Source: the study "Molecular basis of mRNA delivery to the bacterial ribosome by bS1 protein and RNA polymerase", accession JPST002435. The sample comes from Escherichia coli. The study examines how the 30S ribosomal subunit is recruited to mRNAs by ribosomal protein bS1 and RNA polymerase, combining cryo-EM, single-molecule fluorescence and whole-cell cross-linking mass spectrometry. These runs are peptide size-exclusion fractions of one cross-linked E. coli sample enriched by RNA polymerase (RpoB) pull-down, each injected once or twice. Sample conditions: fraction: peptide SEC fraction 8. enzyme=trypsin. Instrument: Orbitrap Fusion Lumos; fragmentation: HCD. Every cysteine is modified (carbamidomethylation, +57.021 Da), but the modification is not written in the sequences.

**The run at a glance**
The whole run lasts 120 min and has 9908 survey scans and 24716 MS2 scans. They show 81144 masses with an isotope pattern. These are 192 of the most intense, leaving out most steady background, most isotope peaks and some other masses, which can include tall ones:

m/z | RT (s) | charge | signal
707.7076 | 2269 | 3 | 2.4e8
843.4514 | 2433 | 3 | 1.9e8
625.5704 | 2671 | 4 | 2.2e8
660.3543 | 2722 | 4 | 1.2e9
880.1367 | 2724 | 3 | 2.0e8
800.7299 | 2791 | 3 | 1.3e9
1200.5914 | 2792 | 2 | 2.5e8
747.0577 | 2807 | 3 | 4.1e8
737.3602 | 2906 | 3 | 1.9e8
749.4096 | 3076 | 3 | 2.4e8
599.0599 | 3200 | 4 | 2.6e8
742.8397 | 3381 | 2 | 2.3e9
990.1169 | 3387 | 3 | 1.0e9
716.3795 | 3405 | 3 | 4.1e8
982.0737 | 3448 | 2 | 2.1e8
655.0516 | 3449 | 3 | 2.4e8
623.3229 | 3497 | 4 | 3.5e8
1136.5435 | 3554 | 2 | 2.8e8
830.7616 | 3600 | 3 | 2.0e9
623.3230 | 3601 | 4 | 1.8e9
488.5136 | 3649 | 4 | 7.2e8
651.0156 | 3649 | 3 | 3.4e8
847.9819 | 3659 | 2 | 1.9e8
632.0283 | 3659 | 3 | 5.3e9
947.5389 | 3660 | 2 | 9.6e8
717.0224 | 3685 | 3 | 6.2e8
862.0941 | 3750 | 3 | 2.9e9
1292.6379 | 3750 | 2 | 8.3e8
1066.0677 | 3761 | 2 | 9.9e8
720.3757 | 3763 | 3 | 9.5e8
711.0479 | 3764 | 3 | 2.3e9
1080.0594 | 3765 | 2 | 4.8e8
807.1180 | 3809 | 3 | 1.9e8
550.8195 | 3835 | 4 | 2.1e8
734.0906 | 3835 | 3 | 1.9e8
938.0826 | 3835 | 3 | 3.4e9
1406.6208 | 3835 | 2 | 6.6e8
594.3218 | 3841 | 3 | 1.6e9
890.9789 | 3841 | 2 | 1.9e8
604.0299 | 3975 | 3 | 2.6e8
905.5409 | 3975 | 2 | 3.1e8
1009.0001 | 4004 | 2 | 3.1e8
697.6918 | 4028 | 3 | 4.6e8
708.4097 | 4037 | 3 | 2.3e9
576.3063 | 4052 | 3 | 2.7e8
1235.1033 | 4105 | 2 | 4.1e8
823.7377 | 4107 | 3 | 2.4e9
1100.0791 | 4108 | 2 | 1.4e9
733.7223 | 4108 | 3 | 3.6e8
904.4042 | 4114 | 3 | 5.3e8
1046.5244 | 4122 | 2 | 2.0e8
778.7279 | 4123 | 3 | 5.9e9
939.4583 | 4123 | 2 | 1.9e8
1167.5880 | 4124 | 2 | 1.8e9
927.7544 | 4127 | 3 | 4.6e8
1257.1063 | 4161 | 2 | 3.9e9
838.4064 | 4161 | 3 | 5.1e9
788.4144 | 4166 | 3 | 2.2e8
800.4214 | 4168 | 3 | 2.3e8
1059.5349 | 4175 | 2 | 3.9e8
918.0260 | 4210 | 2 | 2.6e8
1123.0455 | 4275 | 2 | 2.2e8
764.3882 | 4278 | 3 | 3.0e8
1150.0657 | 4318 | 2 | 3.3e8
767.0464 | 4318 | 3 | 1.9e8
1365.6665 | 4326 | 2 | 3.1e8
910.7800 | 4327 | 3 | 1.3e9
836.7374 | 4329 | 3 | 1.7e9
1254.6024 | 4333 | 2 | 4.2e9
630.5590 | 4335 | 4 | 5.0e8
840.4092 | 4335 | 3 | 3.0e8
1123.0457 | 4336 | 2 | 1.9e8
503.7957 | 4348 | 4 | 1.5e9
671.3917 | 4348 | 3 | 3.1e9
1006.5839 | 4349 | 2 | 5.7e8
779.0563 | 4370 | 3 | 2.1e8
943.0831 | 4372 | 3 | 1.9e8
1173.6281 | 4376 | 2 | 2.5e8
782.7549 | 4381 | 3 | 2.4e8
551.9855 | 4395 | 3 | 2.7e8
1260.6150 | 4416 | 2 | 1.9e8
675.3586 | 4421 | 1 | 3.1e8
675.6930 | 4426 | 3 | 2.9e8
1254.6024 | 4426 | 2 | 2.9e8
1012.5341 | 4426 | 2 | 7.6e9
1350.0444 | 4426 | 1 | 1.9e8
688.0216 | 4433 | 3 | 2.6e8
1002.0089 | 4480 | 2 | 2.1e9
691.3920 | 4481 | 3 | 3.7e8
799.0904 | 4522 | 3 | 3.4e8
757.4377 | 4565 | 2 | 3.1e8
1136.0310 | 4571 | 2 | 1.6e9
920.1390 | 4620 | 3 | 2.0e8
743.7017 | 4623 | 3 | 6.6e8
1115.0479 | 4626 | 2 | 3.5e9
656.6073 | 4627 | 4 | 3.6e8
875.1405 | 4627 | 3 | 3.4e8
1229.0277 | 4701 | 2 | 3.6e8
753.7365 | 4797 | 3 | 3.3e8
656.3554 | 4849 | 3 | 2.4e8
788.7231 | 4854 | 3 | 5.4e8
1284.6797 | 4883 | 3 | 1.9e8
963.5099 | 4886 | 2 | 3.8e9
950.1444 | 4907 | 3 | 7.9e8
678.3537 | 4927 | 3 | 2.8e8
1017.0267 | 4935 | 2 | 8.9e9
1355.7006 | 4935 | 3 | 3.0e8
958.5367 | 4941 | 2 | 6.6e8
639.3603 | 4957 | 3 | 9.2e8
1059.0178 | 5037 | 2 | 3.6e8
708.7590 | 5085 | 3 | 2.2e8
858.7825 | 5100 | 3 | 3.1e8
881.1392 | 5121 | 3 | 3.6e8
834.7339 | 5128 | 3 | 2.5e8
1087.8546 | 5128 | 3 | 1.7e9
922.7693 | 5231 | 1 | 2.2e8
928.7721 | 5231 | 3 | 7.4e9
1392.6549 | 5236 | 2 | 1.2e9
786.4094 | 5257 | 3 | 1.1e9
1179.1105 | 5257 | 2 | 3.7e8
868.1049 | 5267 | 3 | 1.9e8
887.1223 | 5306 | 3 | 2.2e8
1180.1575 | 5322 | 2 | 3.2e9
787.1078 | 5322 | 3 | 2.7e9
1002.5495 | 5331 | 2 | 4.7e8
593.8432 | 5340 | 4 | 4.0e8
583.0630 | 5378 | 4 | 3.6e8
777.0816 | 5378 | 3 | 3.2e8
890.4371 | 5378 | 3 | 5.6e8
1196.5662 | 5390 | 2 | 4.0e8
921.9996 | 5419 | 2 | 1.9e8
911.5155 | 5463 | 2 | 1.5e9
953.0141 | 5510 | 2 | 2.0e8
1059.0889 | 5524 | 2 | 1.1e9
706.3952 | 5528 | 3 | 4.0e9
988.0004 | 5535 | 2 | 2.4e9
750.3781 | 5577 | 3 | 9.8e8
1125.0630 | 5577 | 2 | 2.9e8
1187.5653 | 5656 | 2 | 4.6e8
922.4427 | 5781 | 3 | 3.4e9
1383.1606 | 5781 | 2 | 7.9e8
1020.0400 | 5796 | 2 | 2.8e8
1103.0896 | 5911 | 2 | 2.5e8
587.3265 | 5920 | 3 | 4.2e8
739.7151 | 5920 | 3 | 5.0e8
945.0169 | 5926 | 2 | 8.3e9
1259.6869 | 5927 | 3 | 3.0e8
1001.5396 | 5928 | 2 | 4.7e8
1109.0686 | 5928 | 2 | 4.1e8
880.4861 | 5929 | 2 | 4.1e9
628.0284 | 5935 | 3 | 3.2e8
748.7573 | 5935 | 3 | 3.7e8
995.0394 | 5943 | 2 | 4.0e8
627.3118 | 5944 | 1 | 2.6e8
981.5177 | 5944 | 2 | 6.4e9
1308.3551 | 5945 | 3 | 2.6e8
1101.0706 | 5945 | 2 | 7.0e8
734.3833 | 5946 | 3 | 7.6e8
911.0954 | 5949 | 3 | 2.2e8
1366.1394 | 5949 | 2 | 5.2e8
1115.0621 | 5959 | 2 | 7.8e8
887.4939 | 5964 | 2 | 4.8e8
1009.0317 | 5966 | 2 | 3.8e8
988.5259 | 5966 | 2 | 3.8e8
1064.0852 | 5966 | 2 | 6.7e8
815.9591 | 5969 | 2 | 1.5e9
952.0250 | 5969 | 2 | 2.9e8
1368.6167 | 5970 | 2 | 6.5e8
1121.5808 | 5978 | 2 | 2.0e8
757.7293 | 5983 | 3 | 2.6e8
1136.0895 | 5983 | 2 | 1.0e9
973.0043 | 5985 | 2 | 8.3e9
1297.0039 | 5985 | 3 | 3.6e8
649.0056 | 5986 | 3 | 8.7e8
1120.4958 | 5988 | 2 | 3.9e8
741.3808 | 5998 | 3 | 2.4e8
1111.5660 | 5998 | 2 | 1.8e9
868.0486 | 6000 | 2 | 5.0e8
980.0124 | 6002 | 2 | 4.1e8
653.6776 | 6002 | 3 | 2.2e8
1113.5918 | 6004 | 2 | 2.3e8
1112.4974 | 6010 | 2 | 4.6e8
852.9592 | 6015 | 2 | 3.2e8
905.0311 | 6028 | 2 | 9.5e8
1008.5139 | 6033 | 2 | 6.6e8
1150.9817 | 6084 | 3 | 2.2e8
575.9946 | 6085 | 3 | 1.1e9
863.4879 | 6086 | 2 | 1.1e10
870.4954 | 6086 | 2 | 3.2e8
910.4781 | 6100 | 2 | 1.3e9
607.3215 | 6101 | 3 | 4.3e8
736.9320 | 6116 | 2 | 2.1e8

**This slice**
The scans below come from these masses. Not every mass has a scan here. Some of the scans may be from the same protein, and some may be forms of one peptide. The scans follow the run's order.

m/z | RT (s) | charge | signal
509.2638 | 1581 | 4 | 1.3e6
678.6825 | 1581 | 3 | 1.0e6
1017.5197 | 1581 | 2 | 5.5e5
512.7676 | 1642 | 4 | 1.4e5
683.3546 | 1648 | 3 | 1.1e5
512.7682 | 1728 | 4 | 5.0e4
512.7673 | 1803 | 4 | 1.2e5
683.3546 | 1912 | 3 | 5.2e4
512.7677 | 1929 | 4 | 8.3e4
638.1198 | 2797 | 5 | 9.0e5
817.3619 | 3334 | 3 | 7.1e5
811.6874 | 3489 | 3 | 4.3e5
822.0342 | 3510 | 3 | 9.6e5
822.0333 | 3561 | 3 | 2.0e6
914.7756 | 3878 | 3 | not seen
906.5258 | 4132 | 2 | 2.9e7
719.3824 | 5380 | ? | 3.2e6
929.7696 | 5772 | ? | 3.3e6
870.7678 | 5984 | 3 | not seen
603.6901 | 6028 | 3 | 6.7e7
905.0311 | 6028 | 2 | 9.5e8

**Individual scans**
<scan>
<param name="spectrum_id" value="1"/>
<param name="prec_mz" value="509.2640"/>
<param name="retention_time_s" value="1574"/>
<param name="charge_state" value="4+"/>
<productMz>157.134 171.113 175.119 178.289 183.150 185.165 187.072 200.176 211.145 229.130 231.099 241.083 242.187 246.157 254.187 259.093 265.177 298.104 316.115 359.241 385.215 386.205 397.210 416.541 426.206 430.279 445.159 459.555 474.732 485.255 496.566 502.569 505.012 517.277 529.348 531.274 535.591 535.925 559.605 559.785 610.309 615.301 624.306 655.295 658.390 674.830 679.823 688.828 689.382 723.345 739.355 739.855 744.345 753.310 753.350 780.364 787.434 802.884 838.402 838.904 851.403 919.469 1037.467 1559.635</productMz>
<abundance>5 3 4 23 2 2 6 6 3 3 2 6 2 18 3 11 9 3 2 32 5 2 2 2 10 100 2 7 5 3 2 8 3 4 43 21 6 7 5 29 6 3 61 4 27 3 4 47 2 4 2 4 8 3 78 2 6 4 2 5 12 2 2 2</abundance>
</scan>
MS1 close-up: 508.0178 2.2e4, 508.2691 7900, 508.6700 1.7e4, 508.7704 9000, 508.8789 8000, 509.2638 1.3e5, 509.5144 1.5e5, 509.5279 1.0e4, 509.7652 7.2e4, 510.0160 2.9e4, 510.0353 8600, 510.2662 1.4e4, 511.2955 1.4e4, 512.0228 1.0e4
Best candidate: AGKEEAHGAPLGEEEVALAR
Chance of being right: 99%
Protein: Transketolase 2 (tktB, P33570)
Ions assigned: 175.12 = y1, 246.16 = y2, 359.24 = y3, 430.28 = y4, 529.35 = y5, 265.18 = y5^2+, 658.39 = y6, 787.43 = y7, 386.21 = b4, 723.35 = b7, 780.36 = b8, 851.40 = b9, 426.21 = b9^2+, 474.73 = b10^2+, 531.27 = b11^2+, 559.79 = b12^2+, 624.31 = b13^2+, 416.54 = b13^3+, 688.83 = b14^2+, 459.56 = b14^3+, 753.35 = b15^2+, 502.57 = b15^3+, 802.88 = b16^2+, 535.59 = b16^3+, 838.40 = b17^2+, 229.13 = y2-NH3, 385.22 = y7-H2O^2+, 615.30 = b13-H2O^2+, 679.82 = b14-H2O^2+, 744.35 = b15-H2O^2+, 505.01 = precursor-NH3^4+, 171.11 = int LG, 183.15 = int PL-CO, 187.07 = int GE, 211.15 = int PL, 231.10 = int EE-CO, 241.08 = int EE-H2O, 259.09 = int EE, 298.10 = int GEE-H2O, 316.12 = int GEE, 397.21 = int PLGE, 445.16 = int GEEE, 655.30 = int PLGEEE, 535.93 = b16^3+ isotope

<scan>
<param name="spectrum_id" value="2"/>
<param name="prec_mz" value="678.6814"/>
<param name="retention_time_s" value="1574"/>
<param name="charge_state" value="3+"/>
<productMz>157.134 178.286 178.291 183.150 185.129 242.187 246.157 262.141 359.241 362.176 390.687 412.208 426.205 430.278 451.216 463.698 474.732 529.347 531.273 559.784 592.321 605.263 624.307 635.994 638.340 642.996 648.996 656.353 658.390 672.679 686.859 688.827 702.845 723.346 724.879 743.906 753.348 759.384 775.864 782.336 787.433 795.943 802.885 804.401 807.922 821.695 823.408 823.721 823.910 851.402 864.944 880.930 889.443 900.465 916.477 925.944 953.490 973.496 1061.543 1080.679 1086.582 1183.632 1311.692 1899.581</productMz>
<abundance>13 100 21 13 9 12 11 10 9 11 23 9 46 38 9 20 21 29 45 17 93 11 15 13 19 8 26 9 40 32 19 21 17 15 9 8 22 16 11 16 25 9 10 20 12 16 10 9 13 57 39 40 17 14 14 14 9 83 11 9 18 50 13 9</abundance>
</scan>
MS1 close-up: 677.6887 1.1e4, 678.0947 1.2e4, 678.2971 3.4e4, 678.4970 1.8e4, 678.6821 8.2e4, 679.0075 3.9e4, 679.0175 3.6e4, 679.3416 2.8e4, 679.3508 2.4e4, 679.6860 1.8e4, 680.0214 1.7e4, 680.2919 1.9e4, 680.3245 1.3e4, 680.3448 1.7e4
The same neutral mass as scan 1, in a different charge state and at about the same time. The peaks in common include scan 1's b15^2+, b16^2+, y2, y3, y4, y5, y6 and y7.
Best candidate: AGKEEAHGAPLGEEEVALAR
Chance of being right: 99%
Protein: Transketolase 2 (tktB, P33570)
Ions assigned: 246.16 = y2, 359.24 = y3, 430.28 = y4, 529.35 = y5, 658.39 = y6, 787.43 = y7, 916.48 = y8, 973.50 = y9, 1086.58 = y10, 1183.63 = y11, 592.32 = y11^2+, 1311.69 = y13, 656.35 = y13^2+, 724.88 = y14^2+, 889.44 = y17^2+, 953.49 = y18^2+, 635.99 = y18^3+, 723.35 = b7, 362.18 = b7^2+, 390.69 = b8^2+, 851.40 = b9, 426.21 = b9^2+, 474.73 = b10^2+, 1061.54 = b11, 531.27 = b11^2+, 559.78 = b12^2+, 624.31 = b13^2+, 688.83 = b14^2+, 753.35 = b15^2+, 802.89 = b16^2+, 880.93 = y17-NH3^2+, 823.41 = a9, 672.68 = precursor-H2O^3+, 157.13 = int AL-CO, 185.13 = int AL

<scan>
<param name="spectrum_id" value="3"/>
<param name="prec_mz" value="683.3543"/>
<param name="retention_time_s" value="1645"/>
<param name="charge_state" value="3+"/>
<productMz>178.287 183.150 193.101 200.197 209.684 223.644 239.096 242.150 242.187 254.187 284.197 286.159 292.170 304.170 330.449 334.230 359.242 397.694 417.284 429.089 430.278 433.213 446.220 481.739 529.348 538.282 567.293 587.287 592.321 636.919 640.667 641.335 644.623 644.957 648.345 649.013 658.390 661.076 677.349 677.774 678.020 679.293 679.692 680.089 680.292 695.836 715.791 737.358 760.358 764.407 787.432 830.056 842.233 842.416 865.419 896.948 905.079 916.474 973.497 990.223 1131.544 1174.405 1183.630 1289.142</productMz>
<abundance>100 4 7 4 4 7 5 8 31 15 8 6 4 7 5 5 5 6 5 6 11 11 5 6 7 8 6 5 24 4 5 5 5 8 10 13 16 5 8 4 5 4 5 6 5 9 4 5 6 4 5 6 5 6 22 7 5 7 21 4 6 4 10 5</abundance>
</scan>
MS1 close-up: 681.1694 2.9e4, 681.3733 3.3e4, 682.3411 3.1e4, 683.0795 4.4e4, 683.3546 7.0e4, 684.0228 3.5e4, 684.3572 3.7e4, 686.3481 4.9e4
Best candidate: AGKE[+14.0157]EAHGAPLGEEEVALAR
Chance of being right: 40%
Close rivals: AGKEE[+14.0157]AHGAPLGEEEVALAR - 40%; AGK[+14.0157]EEAHGAPLGEEEVALAR - 5%
Protein: Transketolase 2 (tktB, P33570)
Ions assigned, taking the likeliest candidate: 359.24 = y3, 430.28 = y4, 529.35 = y5, 658.39 = y6, 787.43 = y7, 916.47 = y8, 973.50 = y9, 1183.63 = y11, 592.32 = y11^2+, 640.67 = y18^3+, 737.36 = b7, 397.69 = b8^2+, 865.42 = b9, 433.21 = b9^2+, 481.74 = b10^2+, 538.28 = b11^2+, 695.84 = b14^2+, 760.36 = b15^2+, 677.35 = precursor-H2O^3+, 284.20 = int VAL

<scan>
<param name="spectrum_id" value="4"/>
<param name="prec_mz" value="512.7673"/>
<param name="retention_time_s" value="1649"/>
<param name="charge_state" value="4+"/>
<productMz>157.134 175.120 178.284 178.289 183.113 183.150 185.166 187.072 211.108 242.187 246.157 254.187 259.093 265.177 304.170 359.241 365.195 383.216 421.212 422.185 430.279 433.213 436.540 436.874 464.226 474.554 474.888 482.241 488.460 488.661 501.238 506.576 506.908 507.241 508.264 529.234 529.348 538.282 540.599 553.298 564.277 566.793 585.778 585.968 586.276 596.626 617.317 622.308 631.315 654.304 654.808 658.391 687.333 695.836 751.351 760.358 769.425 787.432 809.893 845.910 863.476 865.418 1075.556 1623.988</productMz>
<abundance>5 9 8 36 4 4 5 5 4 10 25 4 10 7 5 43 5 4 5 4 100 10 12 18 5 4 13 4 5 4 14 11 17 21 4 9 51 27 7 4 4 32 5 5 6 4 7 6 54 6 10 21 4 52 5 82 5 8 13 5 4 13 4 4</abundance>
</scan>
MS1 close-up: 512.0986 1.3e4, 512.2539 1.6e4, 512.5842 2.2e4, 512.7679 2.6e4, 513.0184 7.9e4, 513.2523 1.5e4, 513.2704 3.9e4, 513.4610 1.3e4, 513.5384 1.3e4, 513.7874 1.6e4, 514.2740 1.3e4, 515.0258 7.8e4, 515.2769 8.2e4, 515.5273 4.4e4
Best candidate: AGKE[+14.0157]EAHGAPLGEEEVALAR
Chance of being right: 40%
Close rivals: AGKEE[+14.0157]AHGAPLGEEEVALAR - 40%; AGK[+14.0157]EEAHGAPLGEEEVALAR - 5%
Protein: Transketolase 2 (tktB, P33570)
Ions assigned, taking the likeliest candidate: 175.12 = y1, 246.16 = y2, 359.24 = y3, 430.28 = y4, 529.35 = y5, 265.18 = y5^2+, 658.39 = y6, 787.43 = y7, 865.42 = b9, 433.21 = b9^2+, 1075.56 = b11, 538.28 = b11^2+, 566.79 = b12^2+, 631.32 = b13^2+, 421.21 = b13^3+, 695.84 = b14^2+, 464.23 = b14^3+, 760.36 = b15^2+, 507.24 = b15^3+, 809.89 = b16^2+, 769.43 = y7-H2O, 622.31 = b13-H2O^2+, 751.35 = b15-H2O^2+, 508.26 = precursor-H2O^4+, 187.07 = int GE, 259.09 = int EE

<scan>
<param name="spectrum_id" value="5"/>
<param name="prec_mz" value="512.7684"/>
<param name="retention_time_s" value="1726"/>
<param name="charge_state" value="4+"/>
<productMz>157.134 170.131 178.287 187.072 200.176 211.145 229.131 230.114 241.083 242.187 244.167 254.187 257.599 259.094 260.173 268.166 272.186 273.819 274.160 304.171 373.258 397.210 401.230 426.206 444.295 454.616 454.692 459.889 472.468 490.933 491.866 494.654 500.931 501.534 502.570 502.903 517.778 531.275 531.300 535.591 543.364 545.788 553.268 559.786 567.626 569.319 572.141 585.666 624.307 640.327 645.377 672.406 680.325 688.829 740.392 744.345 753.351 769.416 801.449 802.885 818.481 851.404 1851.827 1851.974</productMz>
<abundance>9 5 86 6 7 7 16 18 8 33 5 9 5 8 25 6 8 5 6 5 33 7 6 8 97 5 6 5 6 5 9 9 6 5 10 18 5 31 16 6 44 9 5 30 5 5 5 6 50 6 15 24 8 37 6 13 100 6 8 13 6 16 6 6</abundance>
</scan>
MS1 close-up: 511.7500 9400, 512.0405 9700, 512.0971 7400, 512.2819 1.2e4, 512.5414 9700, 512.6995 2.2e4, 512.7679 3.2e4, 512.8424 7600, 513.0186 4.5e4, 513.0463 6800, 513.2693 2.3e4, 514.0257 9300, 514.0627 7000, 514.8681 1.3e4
Best candidate: AGKEEAHGAPLGEEEVALAR[+14.0157]
Chance of being right: 40%
Protein: Transketolase 2 (tktB, P33570), if the peptide is right
Ions assigned: 260.17 = y2, 373.26 = y3, 444.30 = y4, 543.36 = y5, 272.19 = y5^2+, 672.41 = y6, 801.45 = y7, 401.23 = y7^2+, 851.40 = b9, 426.21 = b9^2+, 531.28 = b11^2+, 559.79 = b12^2+, 624.31 = b13^2+, 688.83 = b14^2+, 753.35 = b15^2+, 502.57 = b15^3+, 802.89 = b16^2+, 535.59 = b16^3+, 744.35 = b15-H2O^2+, 187.07 = int GE, 211.15 = int PL, 241.08 = int EE-H2O, 259.09 = int EE, 268.17 = int PLG, 397.21 = int PLGE, 502.90 = b15^3+ isotope

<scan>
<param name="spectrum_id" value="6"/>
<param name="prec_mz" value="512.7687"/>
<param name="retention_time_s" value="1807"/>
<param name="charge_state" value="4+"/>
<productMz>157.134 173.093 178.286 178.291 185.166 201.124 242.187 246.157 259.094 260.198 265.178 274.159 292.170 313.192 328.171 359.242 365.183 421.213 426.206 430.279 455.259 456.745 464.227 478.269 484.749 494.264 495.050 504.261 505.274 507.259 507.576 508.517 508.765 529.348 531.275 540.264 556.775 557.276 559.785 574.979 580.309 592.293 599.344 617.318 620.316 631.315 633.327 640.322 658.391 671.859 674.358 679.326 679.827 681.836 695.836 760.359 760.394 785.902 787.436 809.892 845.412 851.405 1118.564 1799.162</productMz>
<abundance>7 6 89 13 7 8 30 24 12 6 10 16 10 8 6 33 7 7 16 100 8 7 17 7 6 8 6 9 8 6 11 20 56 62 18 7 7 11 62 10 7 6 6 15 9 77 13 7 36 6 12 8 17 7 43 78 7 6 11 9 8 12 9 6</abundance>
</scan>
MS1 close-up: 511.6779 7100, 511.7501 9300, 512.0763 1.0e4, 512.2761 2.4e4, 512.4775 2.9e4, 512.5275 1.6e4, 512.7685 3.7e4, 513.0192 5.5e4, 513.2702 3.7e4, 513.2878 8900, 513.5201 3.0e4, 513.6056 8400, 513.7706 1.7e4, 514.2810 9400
Best candidate: AGKEEAHGAPLGE[+14.0157]EEVALAR
Chance of being right: 40%
Protein: Transketolase 2 (tktB, P33570), if the peptide is right
Ions assigned: 246.16 = y2, 359.24 = y3, 430.28 = y4, 529.35 = y5, 265.18 = y5^2+, 658.39 = y6, 787.44 = y7, 494.26 = y9^2+, 851.41 = b9, 426.21 = b9^2+, 531.28 = b11^2+, 1118.56 = b12, 559.79 = b12^2+, 631.32 = b13^2+, 421.21 = b13^3+, 695.84 = b14^2+, 464.23 = b14^3+, 760.36 = b15^2+, 809.89 = b16^2+, 540.26 = b16^3+, 845.41 = b17^2+, 456.75 = y8-H2O^2+, 259.09 = int EE

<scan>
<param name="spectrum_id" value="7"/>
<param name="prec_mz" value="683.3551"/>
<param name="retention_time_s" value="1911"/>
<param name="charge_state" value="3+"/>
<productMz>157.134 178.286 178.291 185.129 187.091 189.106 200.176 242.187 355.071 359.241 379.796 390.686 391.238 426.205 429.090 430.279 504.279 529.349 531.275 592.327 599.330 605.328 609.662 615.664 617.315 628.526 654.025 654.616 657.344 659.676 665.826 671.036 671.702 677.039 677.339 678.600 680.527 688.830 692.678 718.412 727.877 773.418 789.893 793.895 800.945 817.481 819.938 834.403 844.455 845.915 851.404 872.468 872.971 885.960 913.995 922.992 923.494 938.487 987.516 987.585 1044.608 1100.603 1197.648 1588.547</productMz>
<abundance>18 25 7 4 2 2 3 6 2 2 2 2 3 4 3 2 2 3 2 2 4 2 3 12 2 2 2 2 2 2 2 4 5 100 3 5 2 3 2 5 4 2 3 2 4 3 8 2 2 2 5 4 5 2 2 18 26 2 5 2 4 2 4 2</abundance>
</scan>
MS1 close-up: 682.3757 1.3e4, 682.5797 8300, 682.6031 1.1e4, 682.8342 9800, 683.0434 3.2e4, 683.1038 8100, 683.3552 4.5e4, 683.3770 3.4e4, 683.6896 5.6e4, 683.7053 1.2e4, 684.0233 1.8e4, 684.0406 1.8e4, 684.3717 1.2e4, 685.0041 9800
Best candidate: AGKEEAHGAPLGEEE[+14.0157]VALAR
Chance of being right: 30%
Protein: Transketolase 2 (tktB, P33570), if the peptide is right
Ions assigned: 359.24 = y3, 430.28 = y4, 529.35 = y5, 987.52 = y9, 1100.60 = y10, 1197.65 = y11, 599.33 = y11^2+, 659.68 = y19^3+, 390.69 = b8^2+, 851.40 = b9, 426.21 = b9^2+, 531.28 = b11^2+, 688.83 = b14^2+

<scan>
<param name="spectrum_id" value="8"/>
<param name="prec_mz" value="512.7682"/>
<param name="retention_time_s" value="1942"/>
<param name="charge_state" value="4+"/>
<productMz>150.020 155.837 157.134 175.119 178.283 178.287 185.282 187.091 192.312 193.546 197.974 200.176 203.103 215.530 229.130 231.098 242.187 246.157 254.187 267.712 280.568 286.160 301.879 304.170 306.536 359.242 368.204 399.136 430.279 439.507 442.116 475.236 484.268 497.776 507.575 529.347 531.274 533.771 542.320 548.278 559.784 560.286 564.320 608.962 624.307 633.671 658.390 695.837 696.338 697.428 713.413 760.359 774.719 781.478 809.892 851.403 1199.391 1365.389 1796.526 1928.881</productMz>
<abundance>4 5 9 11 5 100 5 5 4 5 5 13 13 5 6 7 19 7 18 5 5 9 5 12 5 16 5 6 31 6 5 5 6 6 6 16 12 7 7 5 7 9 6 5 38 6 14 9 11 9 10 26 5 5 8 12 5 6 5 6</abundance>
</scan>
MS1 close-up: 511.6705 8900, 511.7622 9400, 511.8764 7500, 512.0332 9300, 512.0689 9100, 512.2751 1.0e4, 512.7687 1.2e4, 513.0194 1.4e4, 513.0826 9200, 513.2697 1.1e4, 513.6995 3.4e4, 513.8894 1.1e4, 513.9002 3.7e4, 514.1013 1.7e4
Relative to scan 1, this peptide measures about 14.02 Da heavier. Recurring here: scan 1's b12^2+, b13^2+, y1, y2, y3, y4, y5 and y6. Moved by the same mass, divided by the ion's charge: that scan's b14^2+ to 695.84, b15^2+ to 760.36, b16^2+ to 809.89.
Best candidate: AGKEEAHGAPLGEE[+14.0157]EVALAR
Chance of being right: 80%
Close rivals: AGKEEAHGAPLGE[+14.0157]EEVALAR - 10%
Protein: Transketolase 2 (tktB, P33570)
Ions assigned, taking the likeliest candidate: 175.12 = y1, 246.16 = y2, 359.24 = y3, 430.28 = y4, 529.35 = y5, 658.39 = y6, 851.40 = b9, 531.27 = b11^2+, 559.78 = b12^2+, 624.31 = b13^2+, 695.84 = b14^2+, 760.36 = b15^2+, 809.89 = b16^2+, 229.13 = y2-NH3, 560.29 = b12^2+ isotope, 696.34 = b14^2+ isotope

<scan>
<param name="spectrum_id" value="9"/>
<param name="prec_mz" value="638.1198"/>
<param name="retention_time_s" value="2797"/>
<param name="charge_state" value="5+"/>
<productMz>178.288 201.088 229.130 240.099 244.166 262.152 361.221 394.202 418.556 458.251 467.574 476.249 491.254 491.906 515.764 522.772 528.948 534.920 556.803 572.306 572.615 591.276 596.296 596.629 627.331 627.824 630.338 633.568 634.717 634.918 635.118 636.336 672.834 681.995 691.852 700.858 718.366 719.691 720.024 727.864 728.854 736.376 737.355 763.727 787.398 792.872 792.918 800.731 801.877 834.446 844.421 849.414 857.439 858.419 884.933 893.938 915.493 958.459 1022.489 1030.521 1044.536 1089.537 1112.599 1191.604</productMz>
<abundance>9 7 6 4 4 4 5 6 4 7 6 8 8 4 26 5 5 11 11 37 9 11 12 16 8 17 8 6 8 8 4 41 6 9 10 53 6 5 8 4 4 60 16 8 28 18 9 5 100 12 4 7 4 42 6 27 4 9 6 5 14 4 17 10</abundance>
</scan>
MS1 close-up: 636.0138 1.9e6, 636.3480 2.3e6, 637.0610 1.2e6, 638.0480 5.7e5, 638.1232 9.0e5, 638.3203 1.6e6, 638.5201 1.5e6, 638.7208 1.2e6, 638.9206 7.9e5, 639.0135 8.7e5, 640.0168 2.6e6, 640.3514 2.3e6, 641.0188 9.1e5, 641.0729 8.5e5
Best candidate: ELSHKLDHEPSAEEIAEQLDKPVDDVSR
Chance of being right: 99%
Protein: RNA polymerase sigma factor RpoS (rpoS, P13445)
Ions assigned: 262.15 = y2, 361.22 = y3, 476.25 = y4, 591.28 = y5, 787.40 = y7, 394.20 = y7^2+, 915.49 = y8, 458.25 = y8^2+, 1030.52 = y9, 515.76 = y9^2+, 572.31 = y10^2+, 636.34 = y11^2+, 700.86 = y12^2+, 467.57 = y12^3+, 736.38 = y13^2+, 491.25 = y13^3+, 792.92 = y14^2+, 528.95 = y14^3+, 857.44 = y15^2+, 1089.54 = b9, 672.83 = b12^2+, 737.36 = b13^2+, 491.91 = b13^3+, 801.88 = b14^2+, 534.92 = b14^3+, 858.42 = b15^2+, 572.62 = b15^3+, 893.94 = b16^2+, 596.30 = b16^3+, 958.46 = b17^2+, 1022.49 = b18^2+, 682.00 = b18^3+, 719.69 = b19^3+, 800.73 = b21^3+, 627.33 = y11-H2O^2+, 627.82 = y11-NH3^2+, 691.85 = y12-H2O^2+, 727.86 = y13-NH3^2+, 792.87 = b14-H2O^2+, 849.41 = b15-H2O^2+, 884.93 = b16-H2O^2+, 634.72 = precursor-NH3^5+, 201.09 = int AE, 596.63 = b16^3+ isotope, 634.92 = precursor-NH3^5+ isotope, 635.12 = precursor-NH3^5+ 2nd isotope, 720.02 = b19^3+ isotope

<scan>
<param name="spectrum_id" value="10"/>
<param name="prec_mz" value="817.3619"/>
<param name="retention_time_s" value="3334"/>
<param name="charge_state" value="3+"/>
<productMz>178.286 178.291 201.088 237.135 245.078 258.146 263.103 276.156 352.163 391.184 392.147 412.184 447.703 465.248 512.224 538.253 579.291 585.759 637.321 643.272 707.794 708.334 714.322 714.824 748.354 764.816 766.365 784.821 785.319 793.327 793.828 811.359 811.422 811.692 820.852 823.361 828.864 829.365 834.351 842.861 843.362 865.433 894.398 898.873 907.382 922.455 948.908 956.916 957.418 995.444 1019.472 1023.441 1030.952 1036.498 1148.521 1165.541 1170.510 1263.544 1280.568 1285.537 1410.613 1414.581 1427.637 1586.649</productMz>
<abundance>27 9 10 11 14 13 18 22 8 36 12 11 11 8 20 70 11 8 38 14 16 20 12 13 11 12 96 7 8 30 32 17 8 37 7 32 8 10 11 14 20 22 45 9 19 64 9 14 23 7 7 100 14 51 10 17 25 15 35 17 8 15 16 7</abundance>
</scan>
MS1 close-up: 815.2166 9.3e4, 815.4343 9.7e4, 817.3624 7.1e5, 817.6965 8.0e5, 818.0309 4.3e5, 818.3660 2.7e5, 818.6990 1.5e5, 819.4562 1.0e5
Best candidate: VHDLNEDAEFDENGVEVFDEK
Chance of being right: 99%
Protein: RNA polymerase sigma factor RpoS (rpoS, P13445)
Ions assigned: 276.16 = y2, 391.18 = y3, 538.25 = y4, 637.32 = y5, 766.37 = y6, 865.43 = y7, 922.46 = y8, 1036.50 = y9, 1165.54 = y10, 1280.57 = y11, 1427.64 = y12, 714.32 = y12^2+, 237.14 = b2, 352.16 = b3, 465.25 = b4, 579.29 = b5, 708.33 = b6, 823.36 = b7, 412.18 = b7^2+, 894.40 = b8, 447.70 = b8^2+, 1023.44 = b9, 512.22 = b9^2+, 1170.51 = b10, 585.76 = b10^2+, 1285.54 = b11, 643.27 = b11^2+, 1414.58 = b12, 707.79 = b12^2+, 764.82 = b13^2+, 793.33 = b14^2+, 842.86 = b15^2+, 907.38 = b16^2+, 956.92 = b17^2+, 258.15 = y2-H2O, 748.35 = y6-H2O, 1019.47 = y9-NH3, 1148.52 = y10-NH3, 1263.54 = y11-NH3, 1410.61 = y12-NH3, 834.35 = b15-NH3^2+, 898.87 = b16-NH3^2+, 995.44 = a9, 811.36 = precursor-H2O^3+, 811.69 = precursor-NH3^3+, 201.09 = int AE, 245.08 = int ED, 263.10 = int FD, 392.15 = int EFD, 714.82 = y12^2+ isotope, 793.83 = b14^2+ isotope, 843.36 = b15^2+ isotope, 957.42 = b17^2+ isotope

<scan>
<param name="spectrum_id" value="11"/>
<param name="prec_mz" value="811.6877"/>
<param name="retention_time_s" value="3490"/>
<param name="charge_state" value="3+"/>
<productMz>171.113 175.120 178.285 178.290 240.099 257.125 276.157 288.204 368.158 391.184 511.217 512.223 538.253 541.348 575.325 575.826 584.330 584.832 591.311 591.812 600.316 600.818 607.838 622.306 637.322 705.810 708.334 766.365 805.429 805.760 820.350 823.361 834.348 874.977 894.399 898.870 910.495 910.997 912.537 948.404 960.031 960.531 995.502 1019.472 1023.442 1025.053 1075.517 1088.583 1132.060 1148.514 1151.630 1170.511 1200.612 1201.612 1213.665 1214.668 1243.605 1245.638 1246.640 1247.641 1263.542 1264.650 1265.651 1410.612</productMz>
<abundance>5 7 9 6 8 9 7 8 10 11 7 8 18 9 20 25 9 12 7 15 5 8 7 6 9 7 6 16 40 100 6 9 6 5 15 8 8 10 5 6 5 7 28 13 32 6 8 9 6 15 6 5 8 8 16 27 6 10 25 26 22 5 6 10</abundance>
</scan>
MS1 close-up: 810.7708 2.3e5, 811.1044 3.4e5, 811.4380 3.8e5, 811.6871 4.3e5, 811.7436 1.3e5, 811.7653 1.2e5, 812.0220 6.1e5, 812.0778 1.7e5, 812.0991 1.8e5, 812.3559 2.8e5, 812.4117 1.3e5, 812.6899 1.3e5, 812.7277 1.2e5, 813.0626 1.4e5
Compared with scan 10, the neutral mass is about 17.02 Da lighter. Shared peaks include scan 10's b9, b9^2+, b10, y2, y3, y4, y5 and y6. Moved by the same mass, divided by the ion's charge: scan 10's b15^2+ to 834.35, b16^2+ to 898.87, b17^2+ to 948.40, y9 to 1019.47, y10 to 1148.51.
Best candidate: VHDLNEDAEFDEN[-17.0265]GVEVFDEK
Chance of being right: 70%
Protein: RNA polymerase sigma factor RpoS (rpoS, P13445), if the peptide is right
Ions assigned: 276.16 = y2, 391.18 = y3, 538.25 = y4, 637.32 = y5, 766.37 = y6, 1019.47 = y9, 1148.51 = y10, 1263.54 = y11, 1410.61 = y12, 705.81 = y12^2+, 708.33 = b6, 823.36 = b7, 894.40 = b8, 1023.44 = b9, 512.22 = b9^2+, 1170.51 = b10, 834.35 = b15^2+, 898.87 = b16^2+, 948.40 = b17^2+

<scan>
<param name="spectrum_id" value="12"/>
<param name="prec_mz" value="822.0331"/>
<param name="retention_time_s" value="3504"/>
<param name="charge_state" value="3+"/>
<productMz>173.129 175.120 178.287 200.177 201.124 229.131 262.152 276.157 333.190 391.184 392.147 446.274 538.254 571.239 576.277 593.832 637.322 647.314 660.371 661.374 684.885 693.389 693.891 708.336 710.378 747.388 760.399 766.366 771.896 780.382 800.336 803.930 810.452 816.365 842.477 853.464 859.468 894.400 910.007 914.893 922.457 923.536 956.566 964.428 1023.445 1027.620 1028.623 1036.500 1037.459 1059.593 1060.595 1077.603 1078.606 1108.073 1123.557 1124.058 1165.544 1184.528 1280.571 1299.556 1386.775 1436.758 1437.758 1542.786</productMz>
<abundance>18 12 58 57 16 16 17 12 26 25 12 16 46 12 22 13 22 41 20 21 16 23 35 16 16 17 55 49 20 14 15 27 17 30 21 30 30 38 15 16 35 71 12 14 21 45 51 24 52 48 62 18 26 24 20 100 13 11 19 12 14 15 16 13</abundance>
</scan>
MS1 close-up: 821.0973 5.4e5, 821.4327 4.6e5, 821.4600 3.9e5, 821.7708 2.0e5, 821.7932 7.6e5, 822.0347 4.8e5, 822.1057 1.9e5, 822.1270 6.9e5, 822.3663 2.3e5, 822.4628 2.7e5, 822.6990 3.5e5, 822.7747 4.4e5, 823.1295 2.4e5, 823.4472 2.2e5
Relative to scan 10, the neutral mass is about 14.01 Da heavier. The peaks in common include that scan's y3, y4, y5, y6, y8, y9, y10 and y11. Moved by the same mass, divided by the ion's charge: that scan's b9 to 1037.46, b10 to 1184.53, b11 to 1299.56, b14^2+ to 800.34.
Best candidate: VHDLNEDAE[+14.0157]FDENGVEVFDEK
Chance of being right: 85%
Protein: RNA polymerase sigma factor RpoS (rpoS, P13445)
Ions assigned: 276.16 = y2, 391.18 = y3, 538.25 = y4, 637.32 = y5, 766.37 = y6, 922.46 = y8, 1036.50 = y9, 1165.54 = y10, 1280.57 = y11, 708.34 = b6, 894.40 = b8, 1037.46 = b9, 1184.53 = b10, 1299.56 = b11, 800.34 = b14^2+, 816.37 = precursor-NH3^3+, 392.15 = int FDE

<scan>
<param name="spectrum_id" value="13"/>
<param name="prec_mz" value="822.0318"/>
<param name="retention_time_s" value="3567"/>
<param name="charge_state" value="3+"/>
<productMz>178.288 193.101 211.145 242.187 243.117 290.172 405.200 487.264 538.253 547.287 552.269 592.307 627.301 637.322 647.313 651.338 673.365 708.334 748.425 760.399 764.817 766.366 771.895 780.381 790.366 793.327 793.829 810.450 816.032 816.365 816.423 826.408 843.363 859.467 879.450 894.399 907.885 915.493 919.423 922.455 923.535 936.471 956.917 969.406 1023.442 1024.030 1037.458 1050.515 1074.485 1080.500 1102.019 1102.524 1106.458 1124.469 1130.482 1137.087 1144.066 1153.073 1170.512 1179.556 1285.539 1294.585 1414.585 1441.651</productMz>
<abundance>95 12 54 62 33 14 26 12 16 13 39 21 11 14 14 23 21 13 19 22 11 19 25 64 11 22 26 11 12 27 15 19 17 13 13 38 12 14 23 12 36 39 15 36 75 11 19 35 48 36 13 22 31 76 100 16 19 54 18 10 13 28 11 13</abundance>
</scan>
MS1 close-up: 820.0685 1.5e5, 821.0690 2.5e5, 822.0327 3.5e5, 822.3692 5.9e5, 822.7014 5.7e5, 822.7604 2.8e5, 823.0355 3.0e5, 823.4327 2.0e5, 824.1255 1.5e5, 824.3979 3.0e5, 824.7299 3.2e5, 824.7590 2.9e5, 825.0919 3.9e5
Against scan 10, this peptide measures about 14.01 Da heavier. Shared peaks include that scan's b8, b9, b10, b11, b12, b13^2+, b14^2+ and b17^2+. Moved by the same mass: scan 10's y2 to 290.17, y3 to 405.20, y4 to 552.27, y5 to 651.34, y6 to 780.38.
Best candidate: VHDLNEDAEFDENGVEVFDE[+14.0157]K
Chance of being right: 85%
Protein: RNA polymerase sigma factor RpoS (rpoS, P13445)
Ions assigned: 290.17 = y2, 405.20 = y3, 552.27 = y4, 651.34 = y5, 780.38 = y6, 879.45 = y7, 936.47 = y8, 1050.52 = y9, 1179.56 = y10, 1294.59 = y11, 1441.65 = y12, 708.33 = b6, 894.40 = b8, 1023.44 = b9, 1170.51 = b10, 1285.54 = b11, 1414.59 = b12, 764.82 = b13^2+, 793.33 = b14^2+, 956.92 = b17^2+, 816.03 = precursor-H2O^3+, 816.37 = precursor-NH3^3+, 793.83 = b14^2+ isotope

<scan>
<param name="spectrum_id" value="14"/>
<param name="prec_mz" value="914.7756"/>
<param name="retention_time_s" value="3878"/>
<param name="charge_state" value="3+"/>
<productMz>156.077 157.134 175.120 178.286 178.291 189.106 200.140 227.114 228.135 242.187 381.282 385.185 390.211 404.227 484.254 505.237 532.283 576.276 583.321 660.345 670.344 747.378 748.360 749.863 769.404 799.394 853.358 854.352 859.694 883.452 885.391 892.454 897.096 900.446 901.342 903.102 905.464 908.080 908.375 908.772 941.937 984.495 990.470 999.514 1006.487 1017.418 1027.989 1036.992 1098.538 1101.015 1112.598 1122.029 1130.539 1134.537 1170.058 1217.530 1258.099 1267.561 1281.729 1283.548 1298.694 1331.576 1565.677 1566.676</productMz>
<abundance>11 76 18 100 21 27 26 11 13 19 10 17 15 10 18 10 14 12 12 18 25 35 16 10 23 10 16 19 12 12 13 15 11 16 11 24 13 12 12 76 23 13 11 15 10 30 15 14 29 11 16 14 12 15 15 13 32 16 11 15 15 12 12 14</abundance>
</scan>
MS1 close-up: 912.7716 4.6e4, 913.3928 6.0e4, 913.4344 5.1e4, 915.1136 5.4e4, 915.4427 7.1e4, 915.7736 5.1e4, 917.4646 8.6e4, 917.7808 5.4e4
Best candidate: ALVEQEPSDNDLAEEELLSQGATQR
Chance of being right: 90%
Protein: RNA polymerase sigma factor RpoS (rpoS, P13445)
Ions assigned: 175.12 = y1, 404.23 = y3, 532.28 = y5, 660.35 = y6, 747.38 = y7, 1036.99 = y19^2+, 670.34 = b6, 1027.99 = y19-H2O^2+, 157.13 = a2, 908.77 = precursor-H2O^3+

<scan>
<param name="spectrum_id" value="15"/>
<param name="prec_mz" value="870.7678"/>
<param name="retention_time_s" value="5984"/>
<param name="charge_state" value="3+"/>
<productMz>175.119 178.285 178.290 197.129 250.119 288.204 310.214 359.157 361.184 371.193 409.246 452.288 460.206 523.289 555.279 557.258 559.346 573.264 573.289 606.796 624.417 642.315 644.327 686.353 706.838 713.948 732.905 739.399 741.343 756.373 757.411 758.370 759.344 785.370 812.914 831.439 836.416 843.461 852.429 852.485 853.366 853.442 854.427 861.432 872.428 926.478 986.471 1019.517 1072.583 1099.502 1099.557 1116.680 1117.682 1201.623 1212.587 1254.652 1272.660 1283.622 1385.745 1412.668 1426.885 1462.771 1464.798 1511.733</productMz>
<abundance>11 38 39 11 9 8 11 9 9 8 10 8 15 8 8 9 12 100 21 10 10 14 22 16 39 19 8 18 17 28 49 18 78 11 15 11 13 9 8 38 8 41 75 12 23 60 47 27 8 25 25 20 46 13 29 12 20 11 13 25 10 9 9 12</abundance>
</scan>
Best candidate: DRLIDQGDDAIAEVLNLWPDADR
Chance of being right: 99%
Protein: Dual-action ribosomal maturation protein DarP (darP, P0A8X1)
Ions assigned: 175.12 = y1, 361.18 = y3, 573.26 = y5, 759.34 = y6, 872.43 = y7, 986.47 = y8, 1099.56 = y9, 1099.50 = b10, 1212.59 = b11, 606.80 = b11^2+, 1283.62 = b12, 642.32 = b12^2+, 1412.67 = b13, 706.84 = b13^2+, 1511.73 = b14, 756.37 = b14^2+, 812.91 = b15^2+, 926.48 = b17^2+, 1019.52 = b18^2+, 371.19 = int DAIA

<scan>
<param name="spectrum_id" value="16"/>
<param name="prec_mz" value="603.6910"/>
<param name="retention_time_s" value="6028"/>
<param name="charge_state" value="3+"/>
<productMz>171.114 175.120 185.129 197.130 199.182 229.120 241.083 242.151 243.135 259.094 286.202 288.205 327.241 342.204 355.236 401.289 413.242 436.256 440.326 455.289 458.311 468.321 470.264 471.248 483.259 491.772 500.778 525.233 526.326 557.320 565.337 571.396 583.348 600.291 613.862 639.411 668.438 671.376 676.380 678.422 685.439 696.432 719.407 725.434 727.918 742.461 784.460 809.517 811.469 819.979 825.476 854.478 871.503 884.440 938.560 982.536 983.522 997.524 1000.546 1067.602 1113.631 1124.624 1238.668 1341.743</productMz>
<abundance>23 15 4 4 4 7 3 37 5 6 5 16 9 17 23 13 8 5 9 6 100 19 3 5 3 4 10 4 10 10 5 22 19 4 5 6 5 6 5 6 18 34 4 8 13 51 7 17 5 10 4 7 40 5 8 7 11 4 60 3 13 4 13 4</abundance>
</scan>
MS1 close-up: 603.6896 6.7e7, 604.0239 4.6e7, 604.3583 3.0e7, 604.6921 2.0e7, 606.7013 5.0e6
Best candidate: GLALLDLIEEGNLGLIR
Chance of being right: 99%
Protein: RNA polymerase sigma factor RpoS (rpoS, P13445)
Ions assigned: 175.12 = y1, 288.21 = y2, 401.29 = y3, 458.31 = y4, 571.40 = y5, 286.20 = y5^2+, 685.44 = y6, 742.46 = y7, 871.50 = y8, 436.26 = y8^2+, 1000.55 = y9, 500.78 = y9^2+, 1113.63 = y10, 557.32 = y10^2+, 613.86 = y11^2+, 1341.74 = y12, 671.38 = y12^2+, 727.92 = y13^2+, 784.46 = y14^2+, 819.98 = y15^2+, 171.11 = b2, 242.15 = b3, 355.24 = b4, 468.32 = b5, 583.35 = b6, 696.43 = b7, 809.52 = b8, 938.56 = b9, 1067.60 = b10, 1124.62 = b11, 1238.67 = b12, 725.43 = y7-NH3, 854.48 = y8-NH3, 982.54 = y9-H2O, 983.52 = y9-NH3, 491.77 = y9-H2O^2+, 719.41 = y13-NH3^2+, 811.47 = y15-NH3^2+, 565.34 = b6-H2O, 678.42 = b7-H2O, 327.24 = a4, 440.33 = a5, 668.44 = a7, 185.13 = int LA, 229.12 = int LD, 241.08 = int EE-H2O, 243.14 = int IE, 259.09 = int EE, 342.20 = int LLD, 413.24 = int ALLD, 455.29 = int LLDL, 471.25 = int DLIE

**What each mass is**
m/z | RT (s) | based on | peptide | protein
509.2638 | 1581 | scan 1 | AGKEEAHGAPLGEEEVALAR | tktB
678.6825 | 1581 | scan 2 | AGKEEAHGAPLGEEEVALAR | tktB
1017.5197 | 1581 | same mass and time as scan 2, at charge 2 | AGKEEAHGAPLGEEEVALAR | tktB
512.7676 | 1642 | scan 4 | AGKE[+14.0157]EAHGAPLGEEEVALAR (site uncertain) | tktB
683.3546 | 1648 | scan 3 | AGKE[+14.0157]EAHGAPLGEEEVALAR (site uncertain) | tktB
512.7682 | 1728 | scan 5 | AGKEEAHGAPLGEEEVALAR[+14.0157] (only a guess) | tktB, if the peptide is right
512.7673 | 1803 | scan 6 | AGKEEAHGAPLGE[+14.0157]EEVALAR (only a guess) | tktB, if the peptide is right
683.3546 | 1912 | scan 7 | AGKEEAHGAPLGEEE[+14.0157]VALAR (only a guess) | tktB, if the peptide is right
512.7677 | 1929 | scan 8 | AGKEEAHGAPLGEE[+14.0157]EVALAR (site uncertain) | tktB
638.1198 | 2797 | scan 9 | ELSHKLDHEPSAEEIAEQLDKPVDDVSR | rpoS
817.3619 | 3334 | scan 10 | VHDLNEDAEFDENGVEVFDEK | rpoS
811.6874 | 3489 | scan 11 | VHDLNEDAEFDEN[-17.0265]GVEVFDEK (uncertain) | rpoS, if the peptide is right
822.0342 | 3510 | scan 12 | VHDLNEDAE[+14.0157]FDENGVEVFDEK | rpoS
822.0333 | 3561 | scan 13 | VHDLNEDAEFDENGVEVFDE[+14.0157]K | rpoS
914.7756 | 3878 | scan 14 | ALVEQEPSDNDLAEEELLSQGATQR | rpoS
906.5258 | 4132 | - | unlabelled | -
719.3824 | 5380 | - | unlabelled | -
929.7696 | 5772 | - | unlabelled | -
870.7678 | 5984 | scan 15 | DRLIDQGDDAIAEVLNLWPDADR | darP
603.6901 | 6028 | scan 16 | GLALLDLIEEGNLGLIR | rpoS
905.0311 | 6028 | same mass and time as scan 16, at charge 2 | GLALLDLIEEGNLGLIR | rpoS

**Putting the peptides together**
- Scans 9, 10, 12, 13, 14 and 16: 4 peptides of RNA polymerase sigma factor RpoS (rpoS, P13445). These scans cover residues 8-53, 113-129 and 184-211 of its 330 residues. Scan 11 may belong here too.